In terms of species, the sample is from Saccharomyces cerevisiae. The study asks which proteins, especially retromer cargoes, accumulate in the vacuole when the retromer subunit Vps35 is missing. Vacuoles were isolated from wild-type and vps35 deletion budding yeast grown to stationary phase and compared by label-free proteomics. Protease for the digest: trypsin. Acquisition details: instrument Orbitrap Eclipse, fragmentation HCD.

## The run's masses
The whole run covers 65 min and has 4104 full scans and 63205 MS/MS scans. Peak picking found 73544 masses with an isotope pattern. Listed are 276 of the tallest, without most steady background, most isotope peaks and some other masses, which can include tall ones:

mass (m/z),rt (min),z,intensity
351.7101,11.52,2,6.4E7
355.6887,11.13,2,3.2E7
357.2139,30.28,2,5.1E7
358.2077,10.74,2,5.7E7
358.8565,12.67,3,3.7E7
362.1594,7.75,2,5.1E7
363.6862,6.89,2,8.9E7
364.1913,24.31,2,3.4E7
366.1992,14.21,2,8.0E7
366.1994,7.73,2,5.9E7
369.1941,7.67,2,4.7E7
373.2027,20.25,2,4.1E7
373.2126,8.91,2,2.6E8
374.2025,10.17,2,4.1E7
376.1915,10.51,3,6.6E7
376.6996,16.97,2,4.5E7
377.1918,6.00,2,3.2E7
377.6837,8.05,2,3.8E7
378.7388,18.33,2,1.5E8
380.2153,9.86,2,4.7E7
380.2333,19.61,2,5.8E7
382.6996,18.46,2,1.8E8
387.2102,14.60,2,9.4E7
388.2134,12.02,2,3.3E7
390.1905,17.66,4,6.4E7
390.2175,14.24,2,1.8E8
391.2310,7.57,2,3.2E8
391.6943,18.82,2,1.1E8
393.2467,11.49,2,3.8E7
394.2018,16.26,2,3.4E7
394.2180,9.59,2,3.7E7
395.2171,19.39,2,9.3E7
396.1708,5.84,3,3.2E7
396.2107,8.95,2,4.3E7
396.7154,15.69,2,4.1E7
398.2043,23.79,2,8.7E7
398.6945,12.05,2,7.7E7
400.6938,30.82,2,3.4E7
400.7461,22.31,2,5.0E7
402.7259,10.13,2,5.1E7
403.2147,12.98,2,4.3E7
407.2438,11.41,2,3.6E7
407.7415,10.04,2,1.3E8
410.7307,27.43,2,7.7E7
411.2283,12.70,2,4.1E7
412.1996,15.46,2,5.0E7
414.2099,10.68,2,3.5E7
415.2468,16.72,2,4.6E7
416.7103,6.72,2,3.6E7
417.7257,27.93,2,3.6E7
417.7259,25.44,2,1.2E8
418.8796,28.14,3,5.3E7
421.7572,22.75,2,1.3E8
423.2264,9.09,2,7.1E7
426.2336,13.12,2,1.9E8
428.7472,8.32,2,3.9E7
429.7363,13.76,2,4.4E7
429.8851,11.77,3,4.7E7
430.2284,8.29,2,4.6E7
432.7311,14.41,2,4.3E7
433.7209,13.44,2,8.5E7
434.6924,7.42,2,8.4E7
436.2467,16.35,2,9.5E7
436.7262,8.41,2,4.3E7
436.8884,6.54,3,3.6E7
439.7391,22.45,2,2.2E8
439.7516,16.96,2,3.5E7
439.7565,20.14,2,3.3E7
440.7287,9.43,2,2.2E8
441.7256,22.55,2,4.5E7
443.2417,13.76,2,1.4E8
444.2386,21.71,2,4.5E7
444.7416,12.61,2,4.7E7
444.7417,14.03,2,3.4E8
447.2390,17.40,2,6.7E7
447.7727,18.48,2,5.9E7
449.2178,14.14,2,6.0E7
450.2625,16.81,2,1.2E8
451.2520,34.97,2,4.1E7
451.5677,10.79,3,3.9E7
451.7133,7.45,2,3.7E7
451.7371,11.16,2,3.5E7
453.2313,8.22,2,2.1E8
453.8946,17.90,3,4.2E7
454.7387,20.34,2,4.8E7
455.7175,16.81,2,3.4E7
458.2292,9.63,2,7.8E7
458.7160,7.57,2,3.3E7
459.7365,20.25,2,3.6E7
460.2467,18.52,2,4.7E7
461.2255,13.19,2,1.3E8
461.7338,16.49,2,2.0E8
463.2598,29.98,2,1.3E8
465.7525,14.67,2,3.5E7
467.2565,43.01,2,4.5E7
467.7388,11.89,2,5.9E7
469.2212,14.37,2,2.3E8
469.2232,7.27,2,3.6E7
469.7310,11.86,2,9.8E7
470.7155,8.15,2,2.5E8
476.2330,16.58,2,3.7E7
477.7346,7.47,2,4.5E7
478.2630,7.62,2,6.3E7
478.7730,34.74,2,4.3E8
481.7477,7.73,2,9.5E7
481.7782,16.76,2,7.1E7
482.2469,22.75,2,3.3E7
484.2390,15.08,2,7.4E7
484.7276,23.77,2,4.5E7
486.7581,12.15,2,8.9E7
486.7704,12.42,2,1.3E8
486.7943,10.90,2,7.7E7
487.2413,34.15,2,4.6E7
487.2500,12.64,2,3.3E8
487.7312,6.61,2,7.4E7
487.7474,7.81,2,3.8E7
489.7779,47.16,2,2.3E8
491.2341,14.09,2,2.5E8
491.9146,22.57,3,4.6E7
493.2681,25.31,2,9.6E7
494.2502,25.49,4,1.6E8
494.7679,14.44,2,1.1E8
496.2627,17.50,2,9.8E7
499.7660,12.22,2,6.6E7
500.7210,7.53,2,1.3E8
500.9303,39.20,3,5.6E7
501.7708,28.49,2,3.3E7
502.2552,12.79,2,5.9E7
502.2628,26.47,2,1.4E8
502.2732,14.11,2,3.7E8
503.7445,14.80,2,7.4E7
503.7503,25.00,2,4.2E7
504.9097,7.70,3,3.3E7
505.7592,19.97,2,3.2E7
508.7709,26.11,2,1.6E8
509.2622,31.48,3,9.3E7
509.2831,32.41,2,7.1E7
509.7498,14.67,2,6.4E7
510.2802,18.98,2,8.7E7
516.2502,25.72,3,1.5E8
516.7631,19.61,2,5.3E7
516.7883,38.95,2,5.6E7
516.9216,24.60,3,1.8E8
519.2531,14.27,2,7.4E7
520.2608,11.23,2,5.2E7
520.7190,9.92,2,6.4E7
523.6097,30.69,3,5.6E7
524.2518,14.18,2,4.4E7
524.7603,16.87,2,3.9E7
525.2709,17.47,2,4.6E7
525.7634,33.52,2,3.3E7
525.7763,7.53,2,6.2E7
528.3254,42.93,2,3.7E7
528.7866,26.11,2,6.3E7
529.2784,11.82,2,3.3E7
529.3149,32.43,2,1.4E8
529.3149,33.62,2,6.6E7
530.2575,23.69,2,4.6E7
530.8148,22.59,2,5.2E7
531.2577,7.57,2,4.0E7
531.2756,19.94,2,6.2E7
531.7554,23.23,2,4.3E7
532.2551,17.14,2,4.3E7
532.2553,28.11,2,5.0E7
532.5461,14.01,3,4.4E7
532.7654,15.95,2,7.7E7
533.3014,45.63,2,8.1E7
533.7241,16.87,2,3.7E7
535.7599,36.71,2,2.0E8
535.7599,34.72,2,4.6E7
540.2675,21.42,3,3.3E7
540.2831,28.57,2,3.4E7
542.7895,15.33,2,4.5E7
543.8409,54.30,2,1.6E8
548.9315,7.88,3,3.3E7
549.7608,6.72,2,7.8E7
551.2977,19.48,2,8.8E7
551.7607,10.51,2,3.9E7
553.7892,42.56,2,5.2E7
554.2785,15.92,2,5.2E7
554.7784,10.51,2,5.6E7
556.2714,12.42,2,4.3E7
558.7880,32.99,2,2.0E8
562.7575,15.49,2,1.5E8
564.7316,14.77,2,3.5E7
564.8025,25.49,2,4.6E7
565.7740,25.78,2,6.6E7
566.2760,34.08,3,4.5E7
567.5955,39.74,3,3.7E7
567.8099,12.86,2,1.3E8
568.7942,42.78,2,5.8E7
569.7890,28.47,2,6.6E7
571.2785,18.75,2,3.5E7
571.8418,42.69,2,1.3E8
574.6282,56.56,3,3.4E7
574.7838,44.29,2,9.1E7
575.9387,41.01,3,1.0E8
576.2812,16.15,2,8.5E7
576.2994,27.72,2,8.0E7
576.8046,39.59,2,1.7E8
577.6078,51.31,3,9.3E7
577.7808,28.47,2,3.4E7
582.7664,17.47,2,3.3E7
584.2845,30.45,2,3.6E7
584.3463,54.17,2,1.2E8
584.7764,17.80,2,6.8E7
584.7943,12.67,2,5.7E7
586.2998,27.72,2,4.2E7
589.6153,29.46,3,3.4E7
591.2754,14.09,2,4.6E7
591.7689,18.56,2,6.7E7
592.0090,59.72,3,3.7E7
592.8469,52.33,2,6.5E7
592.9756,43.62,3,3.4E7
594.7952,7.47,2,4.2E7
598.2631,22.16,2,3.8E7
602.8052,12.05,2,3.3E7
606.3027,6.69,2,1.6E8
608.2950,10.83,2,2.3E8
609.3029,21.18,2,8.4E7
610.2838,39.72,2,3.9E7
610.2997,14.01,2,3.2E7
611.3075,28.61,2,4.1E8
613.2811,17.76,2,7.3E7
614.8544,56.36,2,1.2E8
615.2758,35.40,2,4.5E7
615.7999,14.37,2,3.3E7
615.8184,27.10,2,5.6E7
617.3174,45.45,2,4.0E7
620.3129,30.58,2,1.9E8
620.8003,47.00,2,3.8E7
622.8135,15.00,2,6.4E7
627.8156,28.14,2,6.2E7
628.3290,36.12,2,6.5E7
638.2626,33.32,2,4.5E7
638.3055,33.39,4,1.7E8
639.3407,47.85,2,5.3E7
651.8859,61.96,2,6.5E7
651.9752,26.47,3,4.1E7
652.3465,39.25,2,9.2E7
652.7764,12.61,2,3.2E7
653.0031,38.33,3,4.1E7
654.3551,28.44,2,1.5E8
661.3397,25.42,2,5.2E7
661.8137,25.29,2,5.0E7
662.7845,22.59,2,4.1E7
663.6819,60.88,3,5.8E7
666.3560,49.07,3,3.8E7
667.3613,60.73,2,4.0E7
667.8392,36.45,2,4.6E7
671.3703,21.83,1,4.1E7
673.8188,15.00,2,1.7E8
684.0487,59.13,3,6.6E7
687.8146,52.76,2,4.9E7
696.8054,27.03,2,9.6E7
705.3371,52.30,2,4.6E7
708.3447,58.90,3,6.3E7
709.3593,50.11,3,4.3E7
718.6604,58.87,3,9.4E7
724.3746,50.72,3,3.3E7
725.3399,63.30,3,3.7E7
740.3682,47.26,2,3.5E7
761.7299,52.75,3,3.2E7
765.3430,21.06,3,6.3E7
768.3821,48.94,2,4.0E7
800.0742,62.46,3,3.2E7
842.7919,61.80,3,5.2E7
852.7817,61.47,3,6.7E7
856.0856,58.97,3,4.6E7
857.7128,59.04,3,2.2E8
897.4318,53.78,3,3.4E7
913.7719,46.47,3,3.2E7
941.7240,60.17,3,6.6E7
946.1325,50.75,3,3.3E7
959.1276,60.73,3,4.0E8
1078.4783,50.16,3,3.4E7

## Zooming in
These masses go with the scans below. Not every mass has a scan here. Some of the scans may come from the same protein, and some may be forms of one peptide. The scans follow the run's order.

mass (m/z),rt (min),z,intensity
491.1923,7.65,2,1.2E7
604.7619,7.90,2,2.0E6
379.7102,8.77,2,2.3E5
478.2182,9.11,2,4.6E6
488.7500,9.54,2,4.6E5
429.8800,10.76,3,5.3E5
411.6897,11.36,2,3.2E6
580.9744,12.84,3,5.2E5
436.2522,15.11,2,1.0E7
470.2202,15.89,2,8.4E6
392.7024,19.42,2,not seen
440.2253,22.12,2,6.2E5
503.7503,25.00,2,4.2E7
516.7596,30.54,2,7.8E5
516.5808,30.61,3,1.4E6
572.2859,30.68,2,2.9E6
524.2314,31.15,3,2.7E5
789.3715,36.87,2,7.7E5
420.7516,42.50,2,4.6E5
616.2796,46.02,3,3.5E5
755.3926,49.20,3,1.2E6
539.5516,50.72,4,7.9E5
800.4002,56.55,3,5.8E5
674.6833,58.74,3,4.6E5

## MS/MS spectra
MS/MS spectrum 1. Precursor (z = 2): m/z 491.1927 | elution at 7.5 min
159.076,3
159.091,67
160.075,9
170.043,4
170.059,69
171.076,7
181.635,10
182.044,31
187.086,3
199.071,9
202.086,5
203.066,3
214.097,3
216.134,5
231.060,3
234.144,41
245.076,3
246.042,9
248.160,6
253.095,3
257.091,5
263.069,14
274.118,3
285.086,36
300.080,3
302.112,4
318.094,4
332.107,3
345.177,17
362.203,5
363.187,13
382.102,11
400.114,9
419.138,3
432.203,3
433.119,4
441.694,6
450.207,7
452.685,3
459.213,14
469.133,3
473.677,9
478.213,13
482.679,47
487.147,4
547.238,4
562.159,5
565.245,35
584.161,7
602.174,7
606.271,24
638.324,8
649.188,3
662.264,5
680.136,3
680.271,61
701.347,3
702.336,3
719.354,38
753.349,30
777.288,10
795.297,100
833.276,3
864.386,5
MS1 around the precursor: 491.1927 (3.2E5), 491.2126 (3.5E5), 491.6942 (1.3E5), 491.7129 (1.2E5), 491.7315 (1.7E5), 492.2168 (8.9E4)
Rank 1: WDDSDESK (prob. 0.99)
Annotated peaks:
159.091 → W immonium
203.066 → internal DS
216.134 → y2-H2O
231.060 → internal DD
234.144 → y2
245.076 → internal DE
274.118 → a2
300.080 → internal DDS-H2O
302.112 → b2
318.094 → internal DDS
332.107 → internal SDE
345.177 → y3-H2O
363.187 → y3
419.138 → internal SDES
433.119 → internal DDSD
478.213 → y4
482.679 → precursor-NH3²⁺
547.238 → y5-H2O
565.245 → y5
662.264 → y6-H2O
680.271 → y6
777.288 → y7-H2O
795.297 → y7

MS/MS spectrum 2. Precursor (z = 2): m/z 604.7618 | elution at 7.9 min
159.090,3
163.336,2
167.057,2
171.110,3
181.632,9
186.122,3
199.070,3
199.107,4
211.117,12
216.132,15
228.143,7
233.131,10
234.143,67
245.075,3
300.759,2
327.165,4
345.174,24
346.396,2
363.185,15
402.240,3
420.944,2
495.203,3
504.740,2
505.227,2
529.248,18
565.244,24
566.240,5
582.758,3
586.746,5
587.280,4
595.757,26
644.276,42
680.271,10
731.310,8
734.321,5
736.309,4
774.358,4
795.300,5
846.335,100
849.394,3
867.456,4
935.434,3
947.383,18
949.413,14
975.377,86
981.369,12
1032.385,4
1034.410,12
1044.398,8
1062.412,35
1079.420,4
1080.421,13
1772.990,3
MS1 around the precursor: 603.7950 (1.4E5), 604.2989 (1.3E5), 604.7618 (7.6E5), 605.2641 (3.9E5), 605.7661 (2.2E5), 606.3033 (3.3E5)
Relative to scan 1, the neutral mass is about 227.14 Da heavier. Recurring here: that scan's y2, y3, y5, y6 and y7. Shifted by that mass: scan 1's b2 to 529.248 (b4 here).
Rank 1: ARWDDSDESK (prob. 0.99)
Annotated peaks:
159.090 → W immonium
211.117 → b2-NH3
216.132 → y2-H2O
228.143 → b2
234.143 → y2
245.075 → internal DE
345.174 → y3-H2O
363.185 → y3
529.248 → b4
565.244 → y5
595.757 → precursor-H2O²⁺
644.276 → b5
680.271 → y6
731.310 → b6
795.300 → y7
846.335 → b7
947.383 → a8
975.377 → b8
981.369 → y8
1034.410 → a9
1044.398 → b9-H2O
1062.412 → b9

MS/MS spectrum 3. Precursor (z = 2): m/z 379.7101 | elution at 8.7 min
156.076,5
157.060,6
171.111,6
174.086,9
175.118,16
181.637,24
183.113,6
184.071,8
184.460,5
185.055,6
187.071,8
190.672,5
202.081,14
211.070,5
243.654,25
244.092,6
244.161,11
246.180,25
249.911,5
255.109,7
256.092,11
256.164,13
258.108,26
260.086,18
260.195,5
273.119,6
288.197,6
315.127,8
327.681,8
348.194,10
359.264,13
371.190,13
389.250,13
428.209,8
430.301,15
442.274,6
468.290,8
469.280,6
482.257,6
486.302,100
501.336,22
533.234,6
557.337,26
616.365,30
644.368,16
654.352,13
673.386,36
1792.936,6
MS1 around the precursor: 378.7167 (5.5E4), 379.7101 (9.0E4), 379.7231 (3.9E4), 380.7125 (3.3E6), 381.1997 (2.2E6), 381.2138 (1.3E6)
Rank 1: NSAPTLR (prob. 0.99)
Annotated peaks:
174.086 → a2
175.118 → y1
184.071 → b2-H2O
185.055 → b2-NH3
202.081 → b2
243.654 → y4²⁺
255.109 → b3-H2O
256.092 → b3-NH3
273.119 → b3
389.250 → y3
468.290 → y4-H2O
469.280 → y4-NH3
486.302 → y4
557.337 → y5
644.368 → y6

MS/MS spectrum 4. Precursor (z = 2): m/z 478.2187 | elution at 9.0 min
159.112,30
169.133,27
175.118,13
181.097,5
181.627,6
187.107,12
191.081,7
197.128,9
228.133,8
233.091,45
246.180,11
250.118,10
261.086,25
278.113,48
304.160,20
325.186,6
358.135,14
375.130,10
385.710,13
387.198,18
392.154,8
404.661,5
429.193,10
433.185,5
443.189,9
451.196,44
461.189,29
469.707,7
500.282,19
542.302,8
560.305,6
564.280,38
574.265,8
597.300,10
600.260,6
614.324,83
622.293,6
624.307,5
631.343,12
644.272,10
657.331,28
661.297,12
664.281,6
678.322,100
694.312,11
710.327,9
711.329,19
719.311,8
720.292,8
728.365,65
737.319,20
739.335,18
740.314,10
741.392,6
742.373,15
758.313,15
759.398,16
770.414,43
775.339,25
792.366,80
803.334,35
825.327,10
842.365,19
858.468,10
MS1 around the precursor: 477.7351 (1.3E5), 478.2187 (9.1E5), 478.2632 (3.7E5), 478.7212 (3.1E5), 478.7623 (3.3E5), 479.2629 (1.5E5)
Rank 1: YNNLM(+15.99)ER (prob. 0.99)
Annotated peaks:
175.118 → y1
250.118 → a2
261.086 → b2-NH3
278.113 → b2
304.160 → y2
375.130 → b3-NH3
387.198 → y3-CH4SO
392.154 → b3
433.185 → y3-H2O
451.196 → y3
469.707 → precursor-NH3²⁺
500.282 → y4-CH4SO
564.280 → y4
614.324 → y5-CH4SO
661.297 → y5-NH3
678.322 → y5
728.365 → y6-CH4SO
775.339 → y6-NH3
792.366 → y6

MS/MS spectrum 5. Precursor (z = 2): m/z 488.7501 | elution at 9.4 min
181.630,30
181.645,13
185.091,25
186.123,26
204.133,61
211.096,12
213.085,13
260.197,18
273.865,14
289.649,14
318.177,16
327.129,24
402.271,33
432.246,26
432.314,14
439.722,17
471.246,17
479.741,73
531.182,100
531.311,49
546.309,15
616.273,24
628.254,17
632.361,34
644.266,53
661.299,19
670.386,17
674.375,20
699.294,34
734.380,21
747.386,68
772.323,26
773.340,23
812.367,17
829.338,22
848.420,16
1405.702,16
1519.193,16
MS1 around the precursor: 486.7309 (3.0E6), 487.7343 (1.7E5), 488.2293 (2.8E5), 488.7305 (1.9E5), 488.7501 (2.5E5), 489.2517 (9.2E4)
Rank 1: QTDTEAAIK (prob. 0.99)
Annotated peaks:
213.085 → b2-NH3
260.197 → y2
327.129 → b3-H2O
402.271 → y4
479.741 → precursor-H2O²⁺
531.311 → y5
628.254 → b6-H2O
632.361 → y6
699.294 → b7-H2O
747.386 → y7
812.367 → b8-H2O

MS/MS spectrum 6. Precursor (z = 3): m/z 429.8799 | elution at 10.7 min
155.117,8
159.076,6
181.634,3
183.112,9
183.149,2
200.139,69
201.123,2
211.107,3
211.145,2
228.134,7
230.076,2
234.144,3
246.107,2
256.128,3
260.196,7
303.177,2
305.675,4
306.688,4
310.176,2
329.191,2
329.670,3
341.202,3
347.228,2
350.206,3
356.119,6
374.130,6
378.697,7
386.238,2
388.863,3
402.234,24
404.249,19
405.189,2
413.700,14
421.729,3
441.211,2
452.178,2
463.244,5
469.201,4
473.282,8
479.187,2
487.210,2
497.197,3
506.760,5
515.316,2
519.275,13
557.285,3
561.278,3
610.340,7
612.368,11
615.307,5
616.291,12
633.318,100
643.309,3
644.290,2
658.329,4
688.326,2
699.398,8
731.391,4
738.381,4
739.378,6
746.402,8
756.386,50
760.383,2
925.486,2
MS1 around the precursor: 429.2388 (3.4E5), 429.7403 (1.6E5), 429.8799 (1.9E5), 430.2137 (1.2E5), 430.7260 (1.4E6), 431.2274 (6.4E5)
Rank 1: SSTSSVEHGLGAR (prob. 0.90)
Annotated peaks:
303.177 → y3
305.675 → y6²⁺
463.244 → y9²⁺
473.282 → y5
506.760 → y10²⁺
557.285 → y11²⁺
610.340 → y6
739.378 → y7
925.486 → y9

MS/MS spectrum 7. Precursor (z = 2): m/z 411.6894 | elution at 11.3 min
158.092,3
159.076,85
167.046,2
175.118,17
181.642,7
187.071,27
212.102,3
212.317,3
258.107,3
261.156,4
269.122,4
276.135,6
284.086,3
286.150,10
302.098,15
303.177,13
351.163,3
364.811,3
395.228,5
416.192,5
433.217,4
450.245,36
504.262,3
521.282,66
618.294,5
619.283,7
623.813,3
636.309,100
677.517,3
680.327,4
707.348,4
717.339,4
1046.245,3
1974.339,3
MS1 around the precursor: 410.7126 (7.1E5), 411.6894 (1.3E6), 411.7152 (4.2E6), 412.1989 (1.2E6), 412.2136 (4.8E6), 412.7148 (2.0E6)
Rank 1: DADAFQR (prob. 0.99)
Annotated peaks:
158.092 → y1-NH3
159.076 → a2
175.118 → y1
187.071 → b2
258.107 → internal ADA
276.135 → internal FQ
284.086 → b3-H2O
286.150 → y2-NH3
302.098 → b3
303.177 → y2
433.217 → y3-NH3
450.245 → y3
521.282 → y4
618.294 → y5-H2O
619.283 → y5-NH3
636.309 → y5
707.348 → y6

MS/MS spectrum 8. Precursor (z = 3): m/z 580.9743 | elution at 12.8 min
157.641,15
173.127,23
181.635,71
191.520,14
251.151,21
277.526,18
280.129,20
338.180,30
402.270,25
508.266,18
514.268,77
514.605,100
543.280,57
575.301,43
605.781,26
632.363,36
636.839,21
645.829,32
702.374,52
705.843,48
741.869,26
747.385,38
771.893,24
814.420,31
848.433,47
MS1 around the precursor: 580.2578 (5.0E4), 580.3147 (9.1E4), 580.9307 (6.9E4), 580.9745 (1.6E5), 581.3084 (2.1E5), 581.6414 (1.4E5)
Relative to scan 5, the neutral mass is about 764.42 Da heavier. The peaks in common include scan 5's y4, y6 and y7.
Rank 1: LSHLEK(+57.02)QTDTEAAIK (prob. 0.70) or LSHLE(+57.02)KQTDTEAAIK (prob. 0.05) or anything else (prob. 0.25)
Too few site-determining ions to place the modification firmly.
Annotated peaks (top candidate):
173.127 → a2
251.151 → internal HL
338.180 → b3
402.270 → y4
514.268 → y13³⁺
514.605 → y13³⁺+i
543.280 → y14³⁺
575.301 → precursor-NH3³⁺
632.363 → y6
645.829 → y11²⁺
702.374 → y12²⁺
705.843 → b12²⁺
747.385 → y7
814.420 → y14²⁺
848.433 → y8

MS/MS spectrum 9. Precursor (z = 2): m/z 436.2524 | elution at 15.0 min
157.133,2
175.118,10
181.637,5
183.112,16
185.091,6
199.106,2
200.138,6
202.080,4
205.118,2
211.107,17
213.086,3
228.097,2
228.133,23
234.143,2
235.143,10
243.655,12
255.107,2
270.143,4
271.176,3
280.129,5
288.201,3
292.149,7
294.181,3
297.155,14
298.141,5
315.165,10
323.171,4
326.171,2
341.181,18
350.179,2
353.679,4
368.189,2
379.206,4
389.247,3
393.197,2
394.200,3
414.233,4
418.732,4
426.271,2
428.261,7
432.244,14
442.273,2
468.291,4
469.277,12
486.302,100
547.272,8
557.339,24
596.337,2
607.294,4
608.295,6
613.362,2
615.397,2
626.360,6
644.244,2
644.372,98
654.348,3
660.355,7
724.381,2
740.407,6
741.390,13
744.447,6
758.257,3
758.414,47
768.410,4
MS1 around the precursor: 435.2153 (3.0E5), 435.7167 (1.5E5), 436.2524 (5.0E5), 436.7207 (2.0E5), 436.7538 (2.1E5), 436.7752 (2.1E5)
Relative to scan 3, the neutral mass is about 113.08 Da heavier. Recurring here: that scan's y1, y3, y4, y4²⁺, y5 and y6. Moved by the same mass: that scan's b2 to 315.165 (b3 here).
Rank 1: LNSAPTLR (prob. 0.99)
Annotated peaks:
175.118 → y1
199.106 → internal PT
200.138 → a2
202.080 → internal NS
211.107 → b2-NH3
228.133 → b2
235.143 → y4-NH3²⁺
243.655 → y4²⁺
270.143 → internal APT
271.176 → y2-NH3
288.201 → y2
297.155 → b3-H2O
298.141 → b3-NH3
315.165 → b3
368.189 → b4-H2O
389.247 → y3
468.291 → y4-H2O
469.277 → y4-NH3
486.302 → y4
557.339 → y5
626.360 → y6-H2O
644.372 → y6
740.407 → y7-H2O
741.390 → y7-NH3
758.414 → y7

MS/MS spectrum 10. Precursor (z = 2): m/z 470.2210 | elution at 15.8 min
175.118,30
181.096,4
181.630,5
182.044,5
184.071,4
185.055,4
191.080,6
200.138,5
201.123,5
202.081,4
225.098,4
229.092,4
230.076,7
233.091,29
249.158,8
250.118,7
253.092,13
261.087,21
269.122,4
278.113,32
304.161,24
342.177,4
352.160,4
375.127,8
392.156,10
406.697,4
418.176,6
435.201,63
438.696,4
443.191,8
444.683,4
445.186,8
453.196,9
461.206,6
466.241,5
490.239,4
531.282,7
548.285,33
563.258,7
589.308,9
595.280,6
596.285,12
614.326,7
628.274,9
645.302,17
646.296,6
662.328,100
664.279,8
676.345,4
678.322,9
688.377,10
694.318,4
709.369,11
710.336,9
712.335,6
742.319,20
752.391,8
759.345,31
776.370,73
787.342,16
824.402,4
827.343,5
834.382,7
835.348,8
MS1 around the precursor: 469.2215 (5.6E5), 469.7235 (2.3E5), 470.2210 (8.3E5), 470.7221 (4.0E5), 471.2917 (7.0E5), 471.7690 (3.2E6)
Against scan 4, the neutral mass is about 16.00 Da lighter. The peaks in common include that scan's b2, b3, y1 and y2. Shifted by that mass: that scan's y3 to 435.201, y4 to 548.285, y5 to 662.328, y6 to 776.370.
Rank 1: YNNLMER (prob. 0.99)
Annotated peaks:
175.118 → y1
229.092 → internal NN
250.118 → a2
261.087 → b2-NH3
278.113 → b2
304.161 → y2
342.177 → internal NNL
375.127 → b3-NH3
392.156 → b3
418.176 → y3-NH3
435.201 → y3
548.285 → y4
645.302 → y5-NH3
662.328 → y5
759.345 → y6-NH3
776.370 → y6
Looks chimeric with: DHVVWER (2+), giving b2 253.092, b3 352.160, y3 490.239, y4 589.308, y5 688.377

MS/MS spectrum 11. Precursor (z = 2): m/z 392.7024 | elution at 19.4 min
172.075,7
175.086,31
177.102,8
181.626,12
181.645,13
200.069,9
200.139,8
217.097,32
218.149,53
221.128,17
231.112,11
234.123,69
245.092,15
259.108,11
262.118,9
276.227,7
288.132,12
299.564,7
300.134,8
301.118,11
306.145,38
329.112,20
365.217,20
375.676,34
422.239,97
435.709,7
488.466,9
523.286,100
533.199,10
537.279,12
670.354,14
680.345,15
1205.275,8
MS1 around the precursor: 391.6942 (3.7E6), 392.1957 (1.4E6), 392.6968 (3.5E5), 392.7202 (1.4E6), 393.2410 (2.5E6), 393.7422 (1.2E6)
Rank 1: NFTGFAK (prob. 0.99)
Annotated peaks:
200.139 → y2-H2O
218.149 → y2
234.123 → a2
245.092 → b2-NH3
262.118 → b2
288.132 → internal FTG-H2O
306.145 → internal FTG
365.217 → y3
422.239 → y4
523.286 → y5
670.354 → y6

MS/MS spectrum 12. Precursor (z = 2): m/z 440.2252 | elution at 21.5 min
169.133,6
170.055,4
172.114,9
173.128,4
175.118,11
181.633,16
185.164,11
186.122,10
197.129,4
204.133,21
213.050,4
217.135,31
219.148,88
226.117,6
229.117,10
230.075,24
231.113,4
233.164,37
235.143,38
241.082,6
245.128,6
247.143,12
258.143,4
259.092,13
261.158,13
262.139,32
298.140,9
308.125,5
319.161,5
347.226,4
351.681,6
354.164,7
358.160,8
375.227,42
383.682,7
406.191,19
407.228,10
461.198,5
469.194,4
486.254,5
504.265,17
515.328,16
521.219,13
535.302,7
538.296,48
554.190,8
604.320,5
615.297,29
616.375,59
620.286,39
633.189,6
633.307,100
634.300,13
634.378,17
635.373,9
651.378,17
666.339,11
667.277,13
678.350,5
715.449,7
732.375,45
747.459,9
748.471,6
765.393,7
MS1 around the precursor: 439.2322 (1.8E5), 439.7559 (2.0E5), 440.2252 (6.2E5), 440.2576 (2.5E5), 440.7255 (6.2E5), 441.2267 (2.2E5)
Rank 1: FVEELDK (prob. 0.98)
Annotated peaks:
219.148 → a2
247.143 → b2
262.139 → y2
358.160 → internal VEE
375.227 → y3
486.254 → y4-H2O
504.265 → y4
615.297 → y5-H2O
633.307 → y5
732.375 → y6

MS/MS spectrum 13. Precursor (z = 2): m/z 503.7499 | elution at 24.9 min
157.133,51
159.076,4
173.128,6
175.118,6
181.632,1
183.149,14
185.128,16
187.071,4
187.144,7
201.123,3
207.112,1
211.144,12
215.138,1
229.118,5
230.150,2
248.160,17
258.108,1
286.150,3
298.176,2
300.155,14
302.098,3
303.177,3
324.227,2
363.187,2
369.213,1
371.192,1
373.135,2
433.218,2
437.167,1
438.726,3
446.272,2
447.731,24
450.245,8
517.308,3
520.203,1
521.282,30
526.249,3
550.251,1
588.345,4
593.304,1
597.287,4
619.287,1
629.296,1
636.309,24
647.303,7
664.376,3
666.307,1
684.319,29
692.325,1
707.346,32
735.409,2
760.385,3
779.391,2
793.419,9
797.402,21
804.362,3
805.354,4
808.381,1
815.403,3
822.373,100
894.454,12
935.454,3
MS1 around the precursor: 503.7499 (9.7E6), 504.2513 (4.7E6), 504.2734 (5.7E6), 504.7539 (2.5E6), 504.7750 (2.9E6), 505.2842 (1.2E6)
Relative to scan 7, the neutral mass is about 184.12 Da heavier. Recurring here: scan 7's y1, y2, y3, y4, y5 and y6. Moved by the same mass: scan 7's b2 to 371.192 (b4 here).
Rank 1: ALDADAFQR (prob. 0.99)
Annotated peaks:
157.133 → a2
159.076 → internal DA-CO
175.118 → y1
185.128 → b2
187.071 → internal DA
201.123 → internal LD-CO
229.118 → internal LD
258.108 → internal ADA
286.150 → y2-NH3
300.155 → b3
302.098 → internal DAD
303.177 → y2
371.192 → b4
373.135 → internal DADA
433.218 → y3-NH3
450.245 → y3
521.282 → y4
619.287 → y5-NH3
636.309 → y5
707.346 → y6
804.362 → y7-H2O
805.354 → y7-NH3
822.373 → y7
935.454 → y8

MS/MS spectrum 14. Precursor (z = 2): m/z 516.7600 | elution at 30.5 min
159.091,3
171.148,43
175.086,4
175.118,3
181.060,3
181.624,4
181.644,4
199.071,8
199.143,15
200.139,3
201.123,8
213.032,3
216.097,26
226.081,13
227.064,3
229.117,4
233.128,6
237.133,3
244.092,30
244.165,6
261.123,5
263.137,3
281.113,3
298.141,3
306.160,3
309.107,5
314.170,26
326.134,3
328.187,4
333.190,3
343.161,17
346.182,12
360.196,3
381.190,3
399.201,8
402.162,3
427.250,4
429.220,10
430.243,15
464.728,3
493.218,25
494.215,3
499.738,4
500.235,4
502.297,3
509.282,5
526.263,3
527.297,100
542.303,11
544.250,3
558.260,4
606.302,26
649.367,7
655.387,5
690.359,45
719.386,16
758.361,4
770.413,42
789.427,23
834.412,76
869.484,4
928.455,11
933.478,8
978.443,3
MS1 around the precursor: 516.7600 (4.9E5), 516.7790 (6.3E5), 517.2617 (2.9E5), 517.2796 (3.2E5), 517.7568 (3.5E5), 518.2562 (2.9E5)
Rank 1: NEVYPPWK (prob. 0.99)
Annotated peaks:
159.091 → W immonium
216.097 → a2
226.081 → b2-H2O
227.064 → b2-NH3
244.092 → b2
326.134 → b3-NH3
333.190 → y2
343.161 → b3
381.190 → internal PPW
430.243 → y3
509.282 → y4-H2O
527.297 → y4
544.250 → internal YPPW
690.359 → y5
789.427 → y6

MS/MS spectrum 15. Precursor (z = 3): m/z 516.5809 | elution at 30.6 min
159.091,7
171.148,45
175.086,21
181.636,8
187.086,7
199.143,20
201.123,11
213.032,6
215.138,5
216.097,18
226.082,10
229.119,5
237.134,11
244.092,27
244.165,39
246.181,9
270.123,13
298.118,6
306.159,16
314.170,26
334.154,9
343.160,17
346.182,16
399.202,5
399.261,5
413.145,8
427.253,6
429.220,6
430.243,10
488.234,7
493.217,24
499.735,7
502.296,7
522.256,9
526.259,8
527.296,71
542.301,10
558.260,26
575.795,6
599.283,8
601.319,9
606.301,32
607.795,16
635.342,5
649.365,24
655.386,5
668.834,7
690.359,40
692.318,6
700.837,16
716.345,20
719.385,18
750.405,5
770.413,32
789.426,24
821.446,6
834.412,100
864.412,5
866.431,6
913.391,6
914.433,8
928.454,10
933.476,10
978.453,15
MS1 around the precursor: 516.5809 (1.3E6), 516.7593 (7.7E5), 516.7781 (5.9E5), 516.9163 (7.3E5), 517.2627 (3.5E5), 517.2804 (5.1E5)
Rank 1: FWVHNDNLM(+15.99)EVK (prob. 0.99)
Annotated peaks:
159.091 → W immonium
246.181 → y2
306.159 → a2
334.154 → b2
522.256 → y4
526.259 → y9-CH4SO²⁺
558.260 → y9²⁺
575.795 → y10-CH4SO²⁺
599.283 → y10-NH3²⁺
607.795 → y10²⁺
635.342 → y5
668.834 → y11-CH4SO²⁺
700.837 → y11²⁺
864.412 → y7
913.391 → b7
978.453 → y8
Looks chimeric with: VVDLLM(+15.99)GGGR (2+), giving b2 199.143, b3 314.170, y4 346.182, b4 427.253, y5 493.217, y6 606.301, y7 719.385, y8 834.412, y9 933.476

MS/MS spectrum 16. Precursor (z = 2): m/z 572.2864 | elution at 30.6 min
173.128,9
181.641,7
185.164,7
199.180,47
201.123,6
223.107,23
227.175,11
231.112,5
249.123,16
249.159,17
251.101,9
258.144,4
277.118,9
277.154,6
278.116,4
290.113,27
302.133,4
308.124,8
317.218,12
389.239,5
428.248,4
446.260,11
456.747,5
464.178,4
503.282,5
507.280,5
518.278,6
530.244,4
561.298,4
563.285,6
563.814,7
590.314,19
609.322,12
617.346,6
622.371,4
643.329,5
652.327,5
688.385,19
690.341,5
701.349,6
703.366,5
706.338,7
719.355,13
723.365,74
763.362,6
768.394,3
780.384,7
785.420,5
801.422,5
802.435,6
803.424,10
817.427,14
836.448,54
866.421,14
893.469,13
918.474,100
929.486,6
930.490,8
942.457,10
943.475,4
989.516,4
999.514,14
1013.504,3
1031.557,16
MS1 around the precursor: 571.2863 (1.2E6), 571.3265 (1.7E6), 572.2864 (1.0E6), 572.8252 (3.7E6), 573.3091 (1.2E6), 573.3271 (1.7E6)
Rank 1: GSYINYEGLK (prob. 0.99)
Annotated peaks:
290.113 → b3-H2O
308.124 → b3
317.218 → y3
428.248 → y4-H2O
446.260 → y4
464.178 → internal NYEG
563.285 → precursor-H2O²⁺
609.322 → y5
706.338 → y6-NH3
723.365 → y6
836.448 → y7
999.514 → y8
Looks chimeric with: IITEAVEIEK (2+), giving b2 227.175, y3 389.239, y4 518.278, y5 617.346, y6 688.385, y7 817.427, y8 918.474, y9 1031.557

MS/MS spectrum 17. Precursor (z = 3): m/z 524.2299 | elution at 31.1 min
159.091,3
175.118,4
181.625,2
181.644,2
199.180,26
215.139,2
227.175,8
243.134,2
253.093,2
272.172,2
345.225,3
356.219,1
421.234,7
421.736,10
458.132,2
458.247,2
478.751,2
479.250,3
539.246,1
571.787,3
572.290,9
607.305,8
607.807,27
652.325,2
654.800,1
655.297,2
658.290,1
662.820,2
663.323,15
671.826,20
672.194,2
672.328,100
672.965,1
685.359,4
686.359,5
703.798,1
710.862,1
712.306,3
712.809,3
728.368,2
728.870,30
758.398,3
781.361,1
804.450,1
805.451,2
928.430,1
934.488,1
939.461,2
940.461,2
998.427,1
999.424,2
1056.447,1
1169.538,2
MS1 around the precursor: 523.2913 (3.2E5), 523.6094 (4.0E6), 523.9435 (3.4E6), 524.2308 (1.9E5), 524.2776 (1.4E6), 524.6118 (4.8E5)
Rank 1: FDNEHFELYNDK (prob. 0.90)
Annotated peaks:
539.246 → y4
652.325 → y5
654.800 → y10²⁺
655.297 → y10²⁺+i
703.798 → b11-H2O²⁺
712.306 → y11²⁺
712.809 → y11²⁺+i
781.361 → y6
928.430 → y7

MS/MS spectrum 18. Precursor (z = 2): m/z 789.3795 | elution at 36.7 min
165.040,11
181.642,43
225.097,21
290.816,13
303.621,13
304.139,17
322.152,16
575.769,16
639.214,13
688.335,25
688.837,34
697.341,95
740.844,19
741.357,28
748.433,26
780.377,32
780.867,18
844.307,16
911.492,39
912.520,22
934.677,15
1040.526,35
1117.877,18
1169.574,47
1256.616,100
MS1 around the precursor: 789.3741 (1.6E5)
Rank 1: PSHSEEYSPLLYR (prob. 0.99)
Annotated peaks:
225.097 → internal SH
304.139 → b3-H2O
322.152 → b3
688.335 → y11-H2O²⁺
688.837 → y11-NH3²⁺
697.341 → y11²⁺
740.844 → y12²⁺
748.433 → y6
780.377 → precursor-H2O²⁺
780.867 → precursor-NH3²⁺
911.492 → y7
1040.526 → y8
1169.574 → y9
1256.616 → y10

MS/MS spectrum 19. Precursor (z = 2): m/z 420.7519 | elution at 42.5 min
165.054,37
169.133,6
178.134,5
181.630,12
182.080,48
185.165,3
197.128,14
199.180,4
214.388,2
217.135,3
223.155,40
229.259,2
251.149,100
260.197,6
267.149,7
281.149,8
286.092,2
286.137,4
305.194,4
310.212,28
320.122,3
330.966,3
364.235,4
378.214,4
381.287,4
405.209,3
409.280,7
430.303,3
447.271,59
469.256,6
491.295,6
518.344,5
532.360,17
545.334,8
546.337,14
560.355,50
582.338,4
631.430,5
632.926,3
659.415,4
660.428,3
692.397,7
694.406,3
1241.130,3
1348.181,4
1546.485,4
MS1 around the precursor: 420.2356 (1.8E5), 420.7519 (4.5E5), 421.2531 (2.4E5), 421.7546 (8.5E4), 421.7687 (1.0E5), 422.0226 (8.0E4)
Rank 1: HLPVLVY (prob. 0.90)
Annotated peaks:
169.133 → internal PV-CO
182.080 → y1
197.128 → internal PV
223.155 → a2
251.149 → b2
281.149 → y2
310.212 → internal LPV
409.280 → internal PVLV
447.271 → b4
532.360 → a5
560.355 → b5
631.430 → a6
659.415 → b6

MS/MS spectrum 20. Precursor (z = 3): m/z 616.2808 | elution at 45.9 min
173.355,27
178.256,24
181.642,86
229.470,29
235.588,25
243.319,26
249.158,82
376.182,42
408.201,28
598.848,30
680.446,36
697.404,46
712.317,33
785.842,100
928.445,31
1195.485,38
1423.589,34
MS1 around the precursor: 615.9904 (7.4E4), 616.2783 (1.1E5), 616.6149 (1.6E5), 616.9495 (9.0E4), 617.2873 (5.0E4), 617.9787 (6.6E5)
Rank 1: LYFDNEHFELYNDK (prob. 0.85) or anything else (prob. 0.15)
Annotated peaks:
249.158 → a2
376.182 → y3
712.317 → y11²⁺
785.842 → y12²⁺
928.445 → y7
1195.485 → b9
1423.589 → y11

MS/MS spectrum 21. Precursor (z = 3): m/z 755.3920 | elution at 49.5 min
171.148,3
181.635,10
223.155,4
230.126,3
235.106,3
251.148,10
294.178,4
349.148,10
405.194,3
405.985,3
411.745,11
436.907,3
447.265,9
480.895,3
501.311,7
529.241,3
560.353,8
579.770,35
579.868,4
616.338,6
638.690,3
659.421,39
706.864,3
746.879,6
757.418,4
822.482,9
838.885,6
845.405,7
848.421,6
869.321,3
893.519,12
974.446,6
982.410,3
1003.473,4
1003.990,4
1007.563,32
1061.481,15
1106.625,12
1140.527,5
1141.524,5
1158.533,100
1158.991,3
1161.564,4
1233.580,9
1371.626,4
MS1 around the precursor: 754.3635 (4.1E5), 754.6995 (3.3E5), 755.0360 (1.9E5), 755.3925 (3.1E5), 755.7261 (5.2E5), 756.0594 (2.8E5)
Relative to scan 19, the neutral mass is about 1423.66 Da heavier. Recurring here: scan 19's b2, b4, b5 and b6.
Rank 1: HLPVLVYANVPSENDDLVNR (prob. 0.99)
Annotated peaks:
223.155 → a2
235.106 → internal YA
251.148 → b2
349.148 → internal YAN
411.745 → b7²⁺
447.265 → b4
501.311 → y4
560.353 → b5
579.770 → y10²⁺
616.338 → y5
659.421 → b6
822.482 → b7
845.405 → y7
893.519 → b8
974.446 → y8
1007.563 → b9
1061.481 → y9
1106.625 → b10
1140.527 → y10-H2O
1141.524 → y10-H2O+i
1158.533 → y10

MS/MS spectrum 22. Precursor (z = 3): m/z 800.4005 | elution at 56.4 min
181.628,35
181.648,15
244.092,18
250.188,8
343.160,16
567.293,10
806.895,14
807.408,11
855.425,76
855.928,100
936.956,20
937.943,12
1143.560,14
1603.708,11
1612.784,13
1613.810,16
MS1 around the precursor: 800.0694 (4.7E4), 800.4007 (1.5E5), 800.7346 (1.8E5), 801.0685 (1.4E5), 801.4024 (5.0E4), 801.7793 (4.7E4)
Rank 1: LANEVYPPWK(+58.01)GSYINYEGLK (prob. 0.35) or anything else (prob. 0.65)
Annotated peaks:
343.160 → internal NEV
567.293 → internal PPWK(+58.01)
806.895 → y13²⁺
855.425 → y14²⁺
855.928 → y14²⁺+i
936.956 → y15²⁺
1143.560 → y10
1612.784 → y13

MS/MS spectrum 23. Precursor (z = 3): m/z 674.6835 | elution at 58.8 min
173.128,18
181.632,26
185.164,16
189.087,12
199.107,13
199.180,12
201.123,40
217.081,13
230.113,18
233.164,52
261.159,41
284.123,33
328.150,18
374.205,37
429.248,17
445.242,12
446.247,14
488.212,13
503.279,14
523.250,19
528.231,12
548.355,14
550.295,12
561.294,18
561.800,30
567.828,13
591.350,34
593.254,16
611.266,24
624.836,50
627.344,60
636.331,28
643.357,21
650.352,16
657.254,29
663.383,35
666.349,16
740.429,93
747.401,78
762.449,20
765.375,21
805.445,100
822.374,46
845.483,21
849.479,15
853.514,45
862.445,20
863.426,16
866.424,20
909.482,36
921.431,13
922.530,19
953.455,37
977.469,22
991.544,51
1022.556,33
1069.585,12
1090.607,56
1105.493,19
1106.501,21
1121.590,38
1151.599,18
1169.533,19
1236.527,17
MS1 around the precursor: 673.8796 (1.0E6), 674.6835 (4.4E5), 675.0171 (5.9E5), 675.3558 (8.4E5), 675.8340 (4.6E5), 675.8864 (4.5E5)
Rank 1: RVLEELLSESTELDNFK (prob. 0.99)
Annotated peaks:
523.250 → y4
627.344 → b5
636.331 → y5
740.429 → b6
765.375 → y6
853.514 → b7
866.424 → y7
922.530 → b8-H2O
953.455 → y8
1069.585 → b9
1169.533 → y10

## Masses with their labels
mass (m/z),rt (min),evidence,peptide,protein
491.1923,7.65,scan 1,WDDSDESK,VTC2
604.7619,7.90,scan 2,ARWDDSDESK,VTC2
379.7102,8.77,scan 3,NSAPTLR,VTC2
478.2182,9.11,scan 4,YNNLM(+15.99)ER,VTC2
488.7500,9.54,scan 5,QTDTEAAIK,VTC2
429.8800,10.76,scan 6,SSTSSVEHGLGAR,VTC2
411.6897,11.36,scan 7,DADAFQR,VTC2
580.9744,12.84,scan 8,LSHLEK(+57.02)QTDTEAAIK (uncertain),"VTC2, if the peptide is right"
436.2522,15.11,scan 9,LNSAPTLR,VTC2
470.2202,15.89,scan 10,YNNLMER,VTC2
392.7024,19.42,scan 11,NFTGFAK,VTC2
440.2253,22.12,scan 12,FVEELDK,VTC2
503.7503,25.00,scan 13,ALDADAFQR,VTC2
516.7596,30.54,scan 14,NEVYPPWK,VTC2
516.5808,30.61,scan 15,FWVHNDNLM(+15.99)EVK,VTC2
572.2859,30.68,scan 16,GSYINYEGLK,VTC2
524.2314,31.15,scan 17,FDNEHFELYNDK,VTC2
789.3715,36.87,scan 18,PSHSEEYSPLLYR,VTC2
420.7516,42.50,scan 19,HLPVLVY,VTC2
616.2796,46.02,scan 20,LYFDNEHFELYNDK,VTC2
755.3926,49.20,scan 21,HLPVLVYANVPSENDDLVNR,VTC2
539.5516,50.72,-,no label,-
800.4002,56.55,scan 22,LANEVYPPWK(+58.01)GSYINYEGLK (only a guess),"VTC2, if the peptide is right"
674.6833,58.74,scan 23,RVLEELLSESTELDNFK,VTC2

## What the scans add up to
- Scans 1, 2, 3, 4, 5, 6, 7, 9, 10, 11, 12, 13, 14, 15, 16, 17, 18, 19, 20, 21 and 23: 20 peptides of Vacuolar transporter chaperone complex subunit 2 (VTC2, P43585). These scans cover residues 9-26, 43-59, 72-78, 85-118, 121-127, 154-166, 208-219, 225-244, 260-272, 281-294 and 298-305 of its 828 residues. Scans 8 and 22 may belong here too.